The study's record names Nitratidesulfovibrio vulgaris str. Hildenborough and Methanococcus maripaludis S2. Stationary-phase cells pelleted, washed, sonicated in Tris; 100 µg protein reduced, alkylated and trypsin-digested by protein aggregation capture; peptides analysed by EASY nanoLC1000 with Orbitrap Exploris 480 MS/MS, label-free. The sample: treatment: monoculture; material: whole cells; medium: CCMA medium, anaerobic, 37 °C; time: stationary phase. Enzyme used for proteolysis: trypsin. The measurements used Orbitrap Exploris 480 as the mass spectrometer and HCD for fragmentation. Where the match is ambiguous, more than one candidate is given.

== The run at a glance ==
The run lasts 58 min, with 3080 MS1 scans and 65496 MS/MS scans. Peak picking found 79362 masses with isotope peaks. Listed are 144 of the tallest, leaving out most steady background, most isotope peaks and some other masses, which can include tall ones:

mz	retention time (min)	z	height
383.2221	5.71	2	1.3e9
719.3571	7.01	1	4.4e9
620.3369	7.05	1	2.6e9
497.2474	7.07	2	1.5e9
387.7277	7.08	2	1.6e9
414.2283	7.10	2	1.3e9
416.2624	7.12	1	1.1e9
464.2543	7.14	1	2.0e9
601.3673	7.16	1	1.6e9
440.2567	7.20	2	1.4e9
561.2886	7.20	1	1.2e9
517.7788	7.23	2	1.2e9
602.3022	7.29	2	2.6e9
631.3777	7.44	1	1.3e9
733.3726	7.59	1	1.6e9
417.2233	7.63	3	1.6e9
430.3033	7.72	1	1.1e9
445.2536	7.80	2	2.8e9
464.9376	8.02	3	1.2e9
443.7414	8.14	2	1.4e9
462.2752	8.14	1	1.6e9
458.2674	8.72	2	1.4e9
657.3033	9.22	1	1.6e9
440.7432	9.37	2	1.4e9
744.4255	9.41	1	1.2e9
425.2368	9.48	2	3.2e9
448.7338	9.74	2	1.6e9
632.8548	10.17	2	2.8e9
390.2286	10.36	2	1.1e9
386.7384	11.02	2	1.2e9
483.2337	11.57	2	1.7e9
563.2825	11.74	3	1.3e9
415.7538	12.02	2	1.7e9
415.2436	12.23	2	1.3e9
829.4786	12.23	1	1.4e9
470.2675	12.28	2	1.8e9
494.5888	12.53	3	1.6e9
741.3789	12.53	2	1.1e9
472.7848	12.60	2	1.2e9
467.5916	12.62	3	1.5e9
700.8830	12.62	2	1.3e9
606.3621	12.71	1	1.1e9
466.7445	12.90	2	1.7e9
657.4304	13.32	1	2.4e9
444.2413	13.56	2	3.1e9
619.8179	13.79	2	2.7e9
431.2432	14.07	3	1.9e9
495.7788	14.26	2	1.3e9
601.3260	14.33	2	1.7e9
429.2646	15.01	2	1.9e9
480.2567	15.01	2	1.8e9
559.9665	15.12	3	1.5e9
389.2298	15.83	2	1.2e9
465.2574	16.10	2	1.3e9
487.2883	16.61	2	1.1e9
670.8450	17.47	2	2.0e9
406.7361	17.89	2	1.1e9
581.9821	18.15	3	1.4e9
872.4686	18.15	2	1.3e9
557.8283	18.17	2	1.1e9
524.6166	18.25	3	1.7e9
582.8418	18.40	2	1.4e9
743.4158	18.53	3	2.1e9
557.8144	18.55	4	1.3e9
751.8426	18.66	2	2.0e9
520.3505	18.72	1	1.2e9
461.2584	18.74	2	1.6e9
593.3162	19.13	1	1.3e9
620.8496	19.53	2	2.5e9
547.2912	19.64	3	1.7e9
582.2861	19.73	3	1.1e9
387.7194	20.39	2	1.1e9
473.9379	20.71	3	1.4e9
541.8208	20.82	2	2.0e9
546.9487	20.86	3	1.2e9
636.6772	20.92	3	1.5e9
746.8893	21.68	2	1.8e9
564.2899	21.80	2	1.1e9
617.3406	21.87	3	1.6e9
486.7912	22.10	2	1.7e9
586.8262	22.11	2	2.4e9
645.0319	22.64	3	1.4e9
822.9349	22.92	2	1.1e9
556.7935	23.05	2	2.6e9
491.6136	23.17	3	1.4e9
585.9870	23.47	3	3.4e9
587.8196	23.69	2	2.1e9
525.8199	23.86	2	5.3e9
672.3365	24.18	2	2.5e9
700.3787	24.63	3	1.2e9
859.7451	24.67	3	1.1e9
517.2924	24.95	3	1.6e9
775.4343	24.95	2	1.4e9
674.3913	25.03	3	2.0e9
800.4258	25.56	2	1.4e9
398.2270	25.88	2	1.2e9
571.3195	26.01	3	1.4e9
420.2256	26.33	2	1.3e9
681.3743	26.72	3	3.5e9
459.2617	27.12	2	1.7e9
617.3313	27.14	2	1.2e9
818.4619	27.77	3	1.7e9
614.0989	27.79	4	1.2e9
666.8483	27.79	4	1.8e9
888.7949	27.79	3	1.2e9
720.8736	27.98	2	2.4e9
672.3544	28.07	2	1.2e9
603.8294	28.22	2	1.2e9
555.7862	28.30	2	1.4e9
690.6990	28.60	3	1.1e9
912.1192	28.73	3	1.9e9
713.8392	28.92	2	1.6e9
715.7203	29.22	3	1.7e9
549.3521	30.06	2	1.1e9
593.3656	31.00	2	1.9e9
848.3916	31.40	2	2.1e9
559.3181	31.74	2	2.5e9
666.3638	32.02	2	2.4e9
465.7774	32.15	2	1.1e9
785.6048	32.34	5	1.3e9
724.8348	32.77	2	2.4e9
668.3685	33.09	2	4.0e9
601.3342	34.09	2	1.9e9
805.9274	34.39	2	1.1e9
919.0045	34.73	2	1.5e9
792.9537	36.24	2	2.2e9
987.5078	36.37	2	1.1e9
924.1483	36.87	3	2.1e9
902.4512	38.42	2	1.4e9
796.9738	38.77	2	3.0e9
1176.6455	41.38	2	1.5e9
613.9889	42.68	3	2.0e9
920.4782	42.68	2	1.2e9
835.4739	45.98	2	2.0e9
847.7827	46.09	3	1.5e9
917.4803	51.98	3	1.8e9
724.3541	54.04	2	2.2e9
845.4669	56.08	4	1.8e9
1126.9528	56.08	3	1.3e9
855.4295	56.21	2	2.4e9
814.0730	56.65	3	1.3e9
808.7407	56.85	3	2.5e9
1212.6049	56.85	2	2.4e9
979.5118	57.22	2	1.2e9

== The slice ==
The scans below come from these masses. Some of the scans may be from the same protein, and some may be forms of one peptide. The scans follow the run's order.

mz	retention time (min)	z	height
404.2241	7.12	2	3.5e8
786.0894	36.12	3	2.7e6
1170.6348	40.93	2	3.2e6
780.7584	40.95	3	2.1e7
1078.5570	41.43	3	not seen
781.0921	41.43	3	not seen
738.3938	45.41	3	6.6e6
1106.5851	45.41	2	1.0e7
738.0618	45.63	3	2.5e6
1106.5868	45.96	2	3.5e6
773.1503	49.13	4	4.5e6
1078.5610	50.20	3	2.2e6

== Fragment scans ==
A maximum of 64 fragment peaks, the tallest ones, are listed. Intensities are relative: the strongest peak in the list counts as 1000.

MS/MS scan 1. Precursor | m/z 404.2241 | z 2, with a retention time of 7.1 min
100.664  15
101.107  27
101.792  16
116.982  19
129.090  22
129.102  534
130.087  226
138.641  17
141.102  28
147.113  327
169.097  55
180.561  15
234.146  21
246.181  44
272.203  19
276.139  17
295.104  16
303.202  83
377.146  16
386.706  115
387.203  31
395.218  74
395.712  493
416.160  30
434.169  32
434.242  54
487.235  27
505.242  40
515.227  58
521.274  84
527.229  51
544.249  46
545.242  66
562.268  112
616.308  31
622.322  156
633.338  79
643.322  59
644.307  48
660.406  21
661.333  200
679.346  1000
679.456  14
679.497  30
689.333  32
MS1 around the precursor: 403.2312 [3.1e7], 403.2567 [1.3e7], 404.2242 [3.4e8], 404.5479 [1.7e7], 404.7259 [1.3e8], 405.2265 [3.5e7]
Interpreted peaks: 679.346 [y7]; 129.102 [y1-H2O]; 395.712 [precursor-NH3^2]; 147.113 [y1]; 130.087 [y1-NH3]; 661.333 [b7]; 622.322 [y6]; 562.268 [b6]; 521.274 [y5]; 303.202 [y3]; 633.338 [a7]; 395.218 [precursor-H2O^2]; 545.242 [b6-NH3]; 643.322 [b7-H2O]; 169.097 [b2-NH3]; 434.242 [y4]; 644.307 [b7-NH3]; 544.249 [b6-H2O]; 246.181 [y2]; 505.242 [b5]; 487.235 [b5-H2O]; 101.107 [a1]; 377.146 [int. GTSM]
Top hit: KGTSMGVK
Certainty: 99%
From: Small ribosomal subunit protein uS13 (rps13, Q6LXN1)

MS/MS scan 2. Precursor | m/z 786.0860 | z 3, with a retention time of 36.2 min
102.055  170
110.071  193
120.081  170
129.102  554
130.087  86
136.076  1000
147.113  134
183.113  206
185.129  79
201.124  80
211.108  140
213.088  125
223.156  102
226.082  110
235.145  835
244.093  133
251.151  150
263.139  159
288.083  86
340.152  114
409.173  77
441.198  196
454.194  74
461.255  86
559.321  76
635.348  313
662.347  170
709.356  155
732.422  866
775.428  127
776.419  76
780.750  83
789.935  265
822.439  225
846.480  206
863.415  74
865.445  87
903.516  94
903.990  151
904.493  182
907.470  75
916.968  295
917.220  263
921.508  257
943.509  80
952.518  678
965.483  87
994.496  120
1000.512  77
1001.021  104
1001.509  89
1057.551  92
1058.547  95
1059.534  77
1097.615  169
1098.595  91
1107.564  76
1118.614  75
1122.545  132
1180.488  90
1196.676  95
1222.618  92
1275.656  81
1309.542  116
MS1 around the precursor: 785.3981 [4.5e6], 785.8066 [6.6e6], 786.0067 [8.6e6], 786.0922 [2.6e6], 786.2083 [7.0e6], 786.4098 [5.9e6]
Interpreted peaks: 129.102 [y1-H2O]; 921.508 [b8]; 822.439 [b7]; 110.071 [imm. H]; 102.055 [imm. E]; 709.356 [b6]; 251.151 [b2]; 147.113 [y1]; 1122.545 [y9]; 994.496 [y8]; 223.156 [a2]; 1058.547 [y9-CH4SO]; 865.445 [y7]; 130.087 [y1-NH3]; 461.255 [b8^2]; 559.321 [b10-H2O^2]
Top hit: HLIETDLVLTVQEDITNM[Oxidation]KK
Certainty: 90%
From: Small ribosomal subunit protein uS13 (rps13, Q6LXN1)

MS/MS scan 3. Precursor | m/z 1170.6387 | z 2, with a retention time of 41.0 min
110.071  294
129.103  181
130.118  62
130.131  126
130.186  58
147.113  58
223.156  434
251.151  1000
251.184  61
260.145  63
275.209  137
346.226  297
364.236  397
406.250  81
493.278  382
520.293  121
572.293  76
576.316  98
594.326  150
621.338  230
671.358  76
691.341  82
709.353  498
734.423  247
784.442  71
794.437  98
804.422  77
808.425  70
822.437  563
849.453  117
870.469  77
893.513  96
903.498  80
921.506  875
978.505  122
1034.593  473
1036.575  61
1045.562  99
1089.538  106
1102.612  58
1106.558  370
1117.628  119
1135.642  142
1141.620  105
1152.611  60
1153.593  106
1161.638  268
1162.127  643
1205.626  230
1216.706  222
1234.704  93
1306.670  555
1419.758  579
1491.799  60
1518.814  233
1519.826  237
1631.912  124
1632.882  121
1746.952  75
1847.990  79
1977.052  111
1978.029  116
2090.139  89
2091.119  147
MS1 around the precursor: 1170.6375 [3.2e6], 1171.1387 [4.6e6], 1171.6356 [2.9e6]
Against scan 2, the neutral mass is about 15.97 Da lighter. The peaks in common include that scan's b2, b6, b7, b8 and y1. Moved by the same mass: that scan's y7 to 849.453, y8 to 978.505, y9 to 1106.558.
Interpreted peaks: 251.151 [b2]; 921.506 [b8]; 1162.127 [precursor-NH3^2]; 1419.758 [y12]; 822.437 [b7]; 1306.670 [y11]; 709.353 [b6]; 1034.593 [b9]; 223.156 [a2]; 364.236 [b3]; 493.278 [b4]; 1106.558 [y9]; 346.226 [b3-H2O]; 110.071 [imm. H]; 1161.638 [precursor-H2O^2]; 734.423 [y6]; 1519.826 [y13+i]; 1518.814 [y13]; 621.338 [y5]; 1205.626 [y10]; 1216.706 [b11-H2O]; 129.103 [y1-H2O]; 594.326 [b5]; 1135.642 [b10]; 275.209 [y2]; 1631.912 [y14]; 978.505 [y8]; 520.293 [y4]; 1117.628 [b10-H2O]; 849.453 [y7]; 1977.052 [y17]; 1089.538 [y9-NH3]; 1045.562 [y18^2]; 576.316 [b5-H2O]; 893.513 [a8]; 1234.704 [b11]; 2090.139 [y18]; 691.341 [b6-H2O]; 406.250 [y3]; 903.498 [b8-H2O]; 1847.990 [y16]; 804.422 [b7-H2O]; 1746.952 [y15]; 260.145 [int. MK]; 1491.799 [b13]; 147.113 [y1]
Top hit: HLIETDLVLTVQEDITNMKK
Certainty: 99%
From: Small ribosomal subunit protein uS13 (rps13, Q6LXN1)

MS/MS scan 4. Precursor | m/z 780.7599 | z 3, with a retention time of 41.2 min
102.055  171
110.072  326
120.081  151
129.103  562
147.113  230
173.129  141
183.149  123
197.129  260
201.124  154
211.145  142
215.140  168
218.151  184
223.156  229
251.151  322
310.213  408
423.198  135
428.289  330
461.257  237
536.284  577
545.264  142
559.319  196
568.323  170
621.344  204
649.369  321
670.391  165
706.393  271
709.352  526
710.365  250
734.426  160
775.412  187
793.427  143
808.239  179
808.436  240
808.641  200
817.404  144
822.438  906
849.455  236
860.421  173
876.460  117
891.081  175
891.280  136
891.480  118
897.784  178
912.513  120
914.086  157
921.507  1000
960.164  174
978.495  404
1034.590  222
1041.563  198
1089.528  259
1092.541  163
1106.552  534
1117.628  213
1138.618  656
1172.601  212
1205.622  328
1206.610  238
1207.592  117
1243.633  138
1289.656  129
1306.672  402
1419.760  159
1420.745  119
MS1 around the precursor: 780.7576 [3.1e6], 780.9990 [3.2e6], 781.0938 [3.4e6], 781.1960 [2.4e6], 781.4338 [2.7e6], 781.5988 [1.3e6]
Same neutral mass as scan 3, at another charge and at about the same time. Recurring here: scan 3's y5, y6, y7, y8, y9, y10, y11 and y12.
Interpreted peaks: 921.507 [b8]; 822.438 [b7]; 129.103 [y1-H2O]; 1106.552 [y9]; 709.352 [b6]; 978.495 [y8]; 1306.672 [y11]; 1205.622 [y10]; 110.072 [imm. H]; 251.151 [b2]; 197.129 [int. LT-H2O]; 1089.528 [y9-NH3]; 461.257 [b8^2]; 849.455 [y7]; 147.113 [y1]; 223.156 [a2]; 1034.590 [b9]; 1117.628 [b10-H2O]; 621.344 [y5]; 559.319 [b10-H2O^2]; 102.055 [imm. E]; 568.323 [b10^2]; 215.140 [int. LT]; 734.426 [y6]; 1419.760 [y12]; 201.124 [int. TV]; 545.264 [y9-NH3^2]; 173.129 [int. TV-CO]
Top hit: HLIETDLVLTVQEDITNMKK
Certainty: 99%
From: Small ribosomal subunit protein uS13 (rps13, Q6LXN1)

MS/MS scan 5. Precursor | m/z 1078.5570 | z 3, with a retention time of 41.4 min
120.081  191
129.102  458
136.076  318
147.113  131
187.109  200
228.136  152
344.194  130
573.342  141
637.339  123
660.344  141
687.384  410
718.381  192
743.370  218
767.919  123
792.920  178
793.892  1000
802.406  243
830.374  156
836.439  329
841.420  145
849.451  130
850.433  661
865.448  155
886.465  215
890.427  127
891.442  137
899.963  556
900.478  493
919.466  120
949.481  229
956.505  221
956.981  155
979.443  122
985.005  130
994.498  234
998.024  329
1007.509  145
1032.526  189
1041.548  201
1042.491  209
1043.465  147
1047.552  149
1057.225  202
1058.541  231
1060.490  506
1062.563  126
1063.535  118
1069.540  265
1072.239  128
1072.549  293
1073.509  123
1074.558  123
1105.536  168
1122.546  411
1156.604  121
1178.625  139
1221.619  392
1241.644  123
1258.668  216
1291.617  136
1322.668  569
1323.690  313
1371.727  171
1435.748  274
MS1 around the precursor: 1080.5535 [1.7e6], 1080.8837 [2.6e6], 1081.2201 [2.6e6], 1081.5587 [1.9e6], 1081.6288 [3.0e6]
Against scan 2, the neutral mass is about 877.41 Da heavier. Recurring here: that scan's y1, y7, y8 and y9. Shifted by that mass, divided by the ion's charge: that scan's b8^2 to 899.963 (b16^2 here).
Interpreted peaks: 793.892 [b14^2]; 850.433 [b15^2]; 1322.668 [y11]; 899.963 [b16^2]; 129.102 [y1-H2O]; 1122.546 [y9]; 1221.619 [y10]; 998.024 [b18-H2O^2]; 136.076 [imm. Y]; 1072.549 [precursor-H2O^3]; 1435.748 [y12]; 994.498 [y8]; 956.505 [b17^2]; 1258.668 [y11-CH4SO]; 1057.225 [precursor-CH4SO^3]; 187.109 [a2]; 718.381 [y12^2]; 1105.536 [y9-NH3]; 865.448 [y7]; 228.136 [int. VQ]; 1047.552 [b19-H2O^2]; 841.420 [b15-H2O^2]; 573.342 [y5-CH4SO]; 1178.625 [y20^2]; 891.442 [b16-NH3^2]; 147.113 [y1]; 1241.644 [b11]; 637.339 [y5]; 767.919 [y13^2]
Top hit: DVYSGLDKHLIETDLVLTVQEDITNM[Oxidation]KK
Certainty: 90%
From: Small ribosomal subunit protein uS13 (rps13, Q6LXN1)

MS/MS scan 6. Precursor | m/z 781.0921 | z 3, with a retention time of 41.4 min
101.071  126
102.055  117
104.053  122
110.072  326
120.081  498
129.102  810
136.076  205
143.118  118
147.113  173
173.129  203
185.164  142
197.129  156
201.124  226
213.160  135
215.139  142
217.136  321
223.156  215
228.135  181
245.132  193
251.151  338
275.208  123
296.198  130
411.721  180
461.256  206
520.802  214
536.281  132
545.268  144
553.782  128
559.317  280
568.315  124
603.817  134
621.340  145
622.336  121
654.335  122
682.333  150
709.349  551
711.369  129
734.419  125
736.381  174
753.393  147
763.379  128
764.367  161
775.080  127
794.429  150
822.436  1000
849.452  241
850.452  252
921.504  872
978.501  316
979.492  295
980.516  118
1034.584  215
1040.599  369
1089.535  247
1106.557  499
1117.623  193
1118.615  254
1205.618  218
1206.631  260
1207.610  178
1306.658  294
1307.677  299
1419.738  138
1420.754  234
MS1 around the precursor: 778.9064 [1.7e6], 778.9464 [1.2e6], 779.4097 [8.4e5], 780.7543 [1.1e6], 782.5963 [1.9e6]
Interpreted peaks: 822.436 [b7]; 921.504 [b8]; 129.102 [y1-H2O]; 709.349 [b6]; 1106.557 [y9]; 251.151 [b2]; 110.072 [imm. H]; 978.501 [y8]; 1306.658 [y11]; 559.317 [b10-H2O^2]; 1206.631 [y10+i]; 850.452 [y7+i]; 1089.535 [y9-NH3]; 849.452 [y7]; 1420.754 [y12+i]; 201.124 [int. TV]; 1205.618 [y10]; 1034.584 [b9]; 223.156 [a2]; 461.256 [b8^2]; 173.129 [int. TV-CO]; 1117.623 [b10-H2O]; 228.135 [int. VQ]; 411.721 [b7^2]; 147.113 [y1]; 197.129 [int. LT-H2O]; 621.340 [y5]; 545.268 [y9-NH3^2]; 215.139 [int. LT]; 185.164 [int. LV-CO]; 1419.738 [y12]; 213.160 [int. LV]; 553.782 [y9^2]; 775.080 [precursor-NH3^3]; 101.071 [imm. Q]; 734.419 [y6]; 568.315 [b10^2]; 275.208 [y2]; 104.053 [imm. M]; 980.516 [y17-NH3^2]; 102.055 [imm. E]
Top hit: HLIETDLVLTVQEDITNMKK via the M+1 peak
Certainty: 99%
From: Small ribosomal subunit protein uS13 (rps13, Q6LXN1)

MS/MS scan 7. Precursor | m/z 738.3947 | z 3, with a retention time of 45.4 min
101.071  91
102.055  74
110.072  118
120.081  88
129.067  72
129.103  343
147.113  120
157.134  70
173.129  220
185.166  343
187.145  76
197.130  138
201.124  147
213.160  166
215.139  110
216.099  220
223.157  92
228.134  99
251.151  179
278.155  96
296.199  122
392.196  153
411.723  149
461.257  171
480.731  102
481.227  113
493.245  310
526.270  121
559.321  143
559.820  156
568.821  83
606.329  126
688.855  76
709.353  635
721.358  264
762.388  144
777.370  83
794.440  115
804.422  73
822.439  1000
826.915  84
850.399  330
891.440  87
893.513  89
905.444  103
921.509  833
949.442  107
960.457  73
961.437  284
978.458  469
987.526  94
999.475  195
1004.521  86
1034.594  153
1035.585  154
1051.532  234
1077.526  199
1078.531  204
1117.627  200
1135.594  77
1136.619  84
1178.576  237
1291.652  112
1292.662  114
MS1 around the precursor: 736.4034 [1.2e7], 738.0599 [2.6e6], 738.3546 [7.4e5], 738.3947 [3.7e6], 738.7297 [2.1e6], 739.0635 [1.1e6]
Interpreted peaks: 822.439 [b7]; 921.509 [b8]; 709.353 [b6]; 978.458 [y8]; 185.166 [int. LV-CO]; 129.103 [y1-H2O]; 850.399 [y7]; 493.245 [y4]; 961.437 [y8-NH3]; 721.358 [y6]; 1178.576 [y10]; 216.099 [int. TN]; 173.129 [int. TV-CO]; 1078.531 [y9+i]; 1117.627 [b10-H2O]; 1077.526 [y9]; 251.151 [b2]; 461.257 [b8^2]; 213.160 [int. LV]; 559.820 [b10-H2O^2+i]; 1034.594 [b9]; 392.196 [y3]; 411.723 [b7^2]; 201.124 [int. TV]; 559.321 [b10-H2O^2]; 197.130 [int. LT-H2O]; 606.329 [y5]; 147.113 [y1]; 110.072 [imm. H]; 794.440 [a7]; 1292.662 [y11+i]; 1291.652 [y11]; 215.139 [int. LT]; 480.731 [y8-H2O^2]; 228.134 [int. VQ]; 278.155 [y2]; 223.157 [a2]; 101.071 [imm. Q]; 893.513 [a8]; 187.145 [int. LT-CO]; 102.055 [imm. E]; 804.422 [b7-H2O]; 960.457 [y8-H2O]
Top hit: HLIETDLVLTVQEDITNMK via the M+1 peak
Certainty: 99%
From: Small ribosomal subunit protein uS13 (rps13, Q6LXN1)

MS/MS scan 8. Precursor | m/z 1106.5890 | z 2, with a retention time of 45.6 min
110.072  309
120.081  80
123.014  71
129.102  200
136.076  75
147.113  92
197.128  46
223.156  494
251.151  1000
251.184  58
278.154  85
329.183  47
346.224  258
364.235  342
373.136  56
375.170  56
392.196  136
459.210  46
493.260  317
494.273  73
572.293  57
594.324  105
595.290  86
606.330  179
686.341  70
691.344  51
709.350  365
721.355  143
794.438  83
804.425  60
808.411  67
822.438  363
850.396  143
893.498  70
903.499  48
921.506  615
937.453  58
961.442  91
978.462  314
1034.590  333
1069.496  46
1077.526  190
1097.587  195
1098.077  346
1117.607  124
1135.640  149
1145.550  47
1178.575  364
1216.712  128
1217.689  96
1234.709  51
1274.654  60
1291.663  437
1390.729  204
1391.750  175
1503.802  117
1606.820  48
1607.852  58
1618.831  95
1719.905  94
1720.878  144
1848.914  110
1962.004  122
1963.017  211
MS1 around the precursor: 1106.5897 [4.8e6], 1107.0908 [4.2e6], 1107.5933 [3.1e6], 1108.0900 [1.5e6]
Against scan 4, this peptide measures about 128.09 Da lighter. Recurring here: scan 4's b2, b6, b7, b8, b9 and y1. Moved by the same mass: that scan's y6 to 606.330 (y5 here), y7 to 721.355 (y6 here), y8 to 850.396 (y7 here), y9 to 978.462 (y8 here), y10 to 1077.526 (y9 here).
Interpreted peaks: 251.151 [b2]; 921.506 [b8]; 223.156 [a2]; 1291.663 [y11]; 709.350 [b6]; 1178.575 [y10]; 822.438 [b7]; 1098.077 [precursor-NH3^2]; 364.235 [b3]; 1034.590 [b9]; 978.462 [y8]; 110.072 [imm. H]; 346.224 [b3-H2O]; 1963.017 [y17+i]; 1390.729 [y12]; 129.102 [y1-H2O]; 1097.587 [precursor-H2O^2]; 1077.526 [y9]; 606.330 [y5]; 1135.640 [b10]; 850.396 [y7]; 721.355 [y6]; 392.196 [y3]; 1216.712 [b11-H2O]; 1962.004 [y17]; 1503.802 [y13]; 1848.914 [y16]; 594.324 [b5]; 1618.831 [y14]; 1719.905 [b15]; 147.113 [y1]; 961.442 [y8-NH3]; 278.154 [y2]; 794.438 [a7]; 804.425 [b7-H2O]; 375.170 [y3-NH3]; 373.136 [int. QED]; 1234.709 [b11]; 691.344 [b6-H2O]; 1606.820 [b14]; 903.499 [b8-H2O]; 329.183 [int. TVQ]; 459.210 [int. IETD]
Top hit: HLIETDLVLTVQEDITNMK
Certainty: 99%
From: Small ribosomal subunit protein uS13 (rps13, Q6LXN1)

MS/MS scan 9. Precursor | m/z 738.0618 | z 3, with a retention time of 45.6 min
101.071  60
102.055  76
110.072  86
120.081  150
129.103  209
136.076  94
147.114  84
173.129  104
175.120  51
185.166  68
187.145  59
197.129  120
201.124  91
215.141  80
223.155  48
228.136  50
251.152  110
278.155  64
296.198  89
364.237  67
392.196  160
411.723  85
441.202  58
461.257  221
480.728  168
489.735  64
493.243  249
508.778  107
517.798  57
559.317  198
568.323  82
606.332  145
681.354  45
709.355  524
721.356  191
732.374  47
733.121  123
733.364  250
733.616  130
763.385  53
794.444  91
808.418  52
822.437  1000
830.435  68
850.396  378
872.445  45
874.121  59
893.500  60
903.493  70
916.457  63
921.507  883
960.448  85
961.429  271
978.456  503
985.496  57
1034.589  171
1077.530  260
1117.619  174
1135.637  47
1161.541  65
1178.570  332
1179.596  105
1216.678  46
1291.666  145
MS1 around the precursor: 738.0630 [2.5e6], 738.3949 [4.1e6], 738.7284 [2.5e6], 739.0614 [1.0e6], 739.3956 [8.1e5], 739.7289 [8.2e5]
Same neutral mass as scan 8, at another charge and at about the same time. Shared peaks include scan 8's y3, y5, y6, y7, y8, y9, y10 and y11.
Interpreted peaks: 822.437 [b7]; 921.507 [b8]; 709.355 [b6]; 978.456 [y8]; 850.396 [y7]; 1178.570 [y10]; 961.429 [y8-NH3]; 1077.530 [y9]; 493.243 [y4]; 461.257 [b8^2]; 129.103 [y1-H2O]; 559.317 [b10-H2O^2]; 721.356 [y6]; 1117.619 [b10-H2O]; 1034.589 [b9]; 480.728 [y8-H2O^2]; 392.196 [y3]; 606.332 [y5]; 1291.666 [y11]; 197.129 [int. LT-H2O]; 251.152 [b2]; 173.129 [int. TV-CO]; 201.124 [int. TV]; 794.444 [a7]; 110.072 [imm. H]; 411.723 [b7^2]; 960.448 [y8-H2O]; 147.114 [y1]; 568.323 [b10^2]; 215.141 [int. LT]; 102.055 [imm. E]; 903.493 [b8-H2O]; 364.237 [b3]; 1161.541 [y10-NH3]; 278.155 [y2]; 489.735 [y8^2]; 916.457 [y16-NH3^2]; 101.071 [imm. Q]; 187.145 [int. LT-CO]; 517.798 [b9^2]; 228.136 [int. VQ]; 223.155 [a2]; 1135.637 [b10]; 732.374 [precursor-NH3^3]; 1216.678 [b11-H2O]; 681.354 [a6]
Top hit: HLIETDLVLTVQEDITNMK
Certainty: 99%
From: Small ribosomal subunit protein uS13 (rps13, Q6LXN1)

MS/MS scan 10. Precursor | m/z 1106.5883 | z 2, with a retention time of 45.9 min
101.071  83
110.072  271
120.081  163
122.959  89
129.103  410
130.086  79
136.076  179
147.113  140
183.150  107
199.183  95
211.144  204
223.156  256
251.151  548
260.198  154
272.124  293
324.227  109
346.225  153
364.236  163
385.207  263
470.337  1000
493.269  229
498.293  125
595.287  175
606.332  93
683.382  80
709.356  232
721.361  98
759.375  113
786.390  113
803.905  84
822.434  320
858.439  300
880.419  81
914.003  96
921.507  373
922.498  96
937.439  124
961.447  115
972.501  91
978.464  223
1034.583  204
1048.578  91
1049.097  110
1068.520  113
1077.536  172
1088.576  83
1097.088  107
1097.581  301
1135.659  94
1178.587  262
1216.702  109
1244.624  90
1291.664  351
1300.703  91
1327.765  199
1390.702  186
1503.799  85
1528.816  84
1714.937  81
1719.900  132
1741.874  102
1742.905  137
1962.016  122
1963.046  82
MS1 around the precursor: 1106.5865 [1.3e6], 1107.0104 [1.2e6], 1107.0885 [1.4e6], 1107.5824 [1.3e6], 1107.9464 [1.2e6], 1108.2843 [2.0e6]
Same precursor as scan 8 and at about the same time. The peaks in common include that scan's y6, y8, y9, y10, y11, y12, y13 and y17.
Interpreted peaks: 251.151 [b2]; 129.103 [y1-H2O]; 921.507 [b8]; 1291.664 [y11]; 822.434 [b7]; 1097.581 [precursor-H2O^2]; 110.072 [imm. H]; 1178.587 [y10]; 223.156 [a2]; 709.356 [b6]; 493.269 [b4]; 978.464 [y8]; 1034.583 [b9]; 1390.702 [y12]; 1077.536 [y9]; 364.236 [b3]; 346.225 [b3-H2O]; 147.113 [y1]; 1719.900 [b15]; 1962.016 [y17]; 961.447 [y8-NH3]; 1216.702 [b11-H2O]; 721.361 [y6]; 606.332 [y5]; 972.501 [y17-H2O^2]; 1503.799 [y13]; 803.905 [b14^2]; 101.071 [imm. Q]; 130.086 [y1-NH3]
Top hit: HLIETDLVLTVQEDITNMK
Certainty: 99%
From: Small ribosomal subunit protein uS13 (rps13, Q6LXN1)

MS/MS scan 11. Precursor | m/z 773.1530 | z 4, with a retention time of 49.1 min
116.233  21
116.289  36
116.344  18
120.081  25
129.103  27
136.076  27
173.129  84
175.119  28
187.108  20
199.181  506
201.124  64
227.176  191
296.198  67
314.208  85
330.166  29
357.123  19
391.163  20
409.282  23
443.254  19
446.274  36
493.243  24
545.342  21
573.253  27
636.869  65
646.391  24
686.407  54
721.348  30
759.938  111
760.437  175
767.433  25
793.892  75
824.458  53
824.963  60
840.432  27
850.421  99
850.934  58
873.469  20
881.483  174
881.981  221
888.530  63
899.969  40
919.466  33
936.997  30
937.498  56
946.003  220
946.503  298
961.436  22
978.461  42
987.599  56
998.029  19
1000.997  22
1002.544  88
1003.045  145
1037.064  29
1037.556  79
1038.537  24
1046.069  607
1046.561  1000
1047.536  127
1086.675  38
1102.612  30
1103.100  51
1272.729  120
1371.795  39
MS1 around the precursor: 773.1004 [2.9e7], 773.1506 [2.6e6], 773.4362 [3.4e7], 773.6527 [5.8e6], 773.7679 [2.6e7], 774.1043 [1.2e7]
Relative to scan 9, the neutral mass is about 877.42 Da heavier. Recurring here: scan 9's y4, y6 and y8. Moved by the same mass, divided by the ion's charge: scan 9's b7^2 to 850.421 (b15^2 here), b8^2 to 899.969 (b16^2 here).
Interpreted peaks: 850.421 [b15^2]; 793.892 [b14^2]; 978.461 [y8]; 899.969 [b16^2]; 721.348 [y6]; 136.076 [imm. Y]; 129.103 [y1-H2O]; 493.243 [y4]; 961.436 [y8-NH3]; 187.108 [a2]; 998.029 [b18-H2O^2]
Top hit: DVYSGLDKHLIETDLVLTVQEDITNMK
Certainty: 60%
Not ruled out: none of these (40%)
From: Small ribosomal subunit protein uS13 (rps13, Q6LXN1), if the peptide is right
Looks chimeric with: LISLENEFVGEVVKNTVASIR/3 at m/z 773.11, with 175.119 [y1]; 227.176 [b2]; 314.208 [b3]; 446.274 [y4]; 545.342 [y5]; 646.391 [y6]; 760.437 [y7]; 888.530 [y8]; 987.599 [y9]; 1272.729 [y12]; 1371.795 [y13]

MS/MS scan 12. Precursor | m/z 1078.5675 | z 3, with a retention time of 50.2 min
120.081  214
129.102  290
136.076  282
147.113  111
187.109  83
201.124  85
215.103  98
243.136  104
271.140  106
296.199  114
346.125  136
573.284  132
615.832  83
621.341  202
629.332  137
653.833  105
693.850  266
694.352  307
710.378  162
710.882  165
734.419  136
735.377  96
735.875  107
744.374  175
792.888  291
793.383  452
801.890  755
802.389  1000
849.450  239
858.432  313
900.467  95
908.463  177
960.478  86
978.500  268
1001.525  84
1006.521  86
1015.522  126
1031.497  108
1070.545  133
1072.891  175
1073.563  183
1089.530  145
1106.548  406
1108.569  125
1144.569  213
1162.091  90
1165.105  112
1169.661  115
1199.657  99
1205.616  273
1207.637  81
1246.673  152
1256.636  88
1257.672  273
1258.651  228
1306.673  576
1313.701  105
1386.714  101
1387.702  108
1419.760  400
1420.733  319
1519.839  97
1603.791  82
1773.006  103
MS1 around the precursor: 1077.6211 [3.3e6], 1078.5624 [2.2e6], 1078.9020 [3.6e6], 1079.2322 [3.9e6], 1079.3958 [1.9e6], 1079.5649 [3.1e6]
Relative to scan 3, the neutral mass is about 893.42 Da heavier. Shared peaks include scan 3's y5, y6, y7, y8, y9, y10, y11 and y12. Moved by the same mass: that scan's b2 to 1144.569 (b10 here), b3 to 1257.672 (b11 here), b4 to 1386.714 (b12 here).
Interpreted peaks: 802.389 [b14^2+i]; 801.890 [b14^2]; 1306.673 [y11]; 793.383 [b14-NH3^2]; 1106.548 [y9]; 1419.760 [y12]; 858.432 [b15^2]; 694.352 [b12^2+i]; 792.888 [b14-H2O^2]; 129.102 [y1-H2O]; 136.076 [imm. Y]; 1205.616 [y10]; 1257.672 [b11]; 978.500 [y8]; 693.850 [b12^2]; 849.450 [y7]; 1144.569 [b10]; 621.341 [y5]; 744.374 [b13^2]; 1072.891 [precursor-NH3^3]; 710.882 [y12^2+i]; 710.378 [y12^2]; 1089.530 [y9-NH3]; 629.332 [b11^2]; 346.125 [int. ETD]; 734.419 [y6]; 147.113 [y1]; 1031.497 [b9]; 735.875 [b13-H2O^2+i]; 653.833 [y11^2]; 243.136 [int. IE]; 1386.714 [b12]; 215.103 [b2]; 735.377 [b13-H2O^2]; 1006.521 [b18-NH3^2]; 960.478 [y8-H2O]; 201.124 [int. TV]; 187.109 [a2]
Top hit: DVYSGLDKH[Oxidation]LIETDLVLTVQEDITNMKK
Certainty: 65%
Not ruled out: none of these (35%)
From: Small ribosomal subunit protein uS13 (rps13, Q6LXN1), if the peptide is right

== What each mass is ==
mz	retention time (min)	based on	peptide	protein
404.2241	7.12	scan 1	KGTSMGVK	rps13
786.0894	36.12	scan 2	HLIETDLVLTVQEDITNM[Oxidation]KK	rps13
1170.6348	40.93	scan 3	HLIETDLVLTVQEDITNMKK	rps13
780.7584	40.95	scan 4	HLIETDLVLTVQEDITNMKK	rps13
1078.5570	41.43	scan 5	DVYSGLDKHLIETDLVLTVQEDITNM[Oxidation]KK	rps13
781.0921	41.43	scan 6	HLIETDLVLTVQEDITNMKK via the M+1 peak	rps13
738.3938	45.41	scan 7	HLIETDLVLTVQEDITNMK via the M+1 peak	rps13
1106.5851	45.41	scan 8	HLIETDLVLTVQEDITNMK	rps13
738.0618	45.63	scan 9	HLIETDLVLTVQEDITNMK	rps13
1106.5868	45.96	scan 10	HLIETDLVLTVQEDITNMK	rps13
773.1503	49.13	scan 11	DVYSGLDKHLIETDLVLTVQEDITNMK (uncertain)	rps13, if the peptide is right
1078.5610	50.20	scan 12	DVYSGLDKH[Oxidation]LIETDLVLTVQEDITNMKK (uncertain)	rps13, if the peptide is right

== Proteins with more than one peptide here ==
- Scans 1, 2, 3, 4, 5, 6, 7, 8, 9 and 10: 4 peptides of Small ribosomal subunit protein uS13 (rps13, Q6LXN1). These scans cover residues 86-113 and 139-146 of its 149 residues. Scans 11 and 12 may belong here too.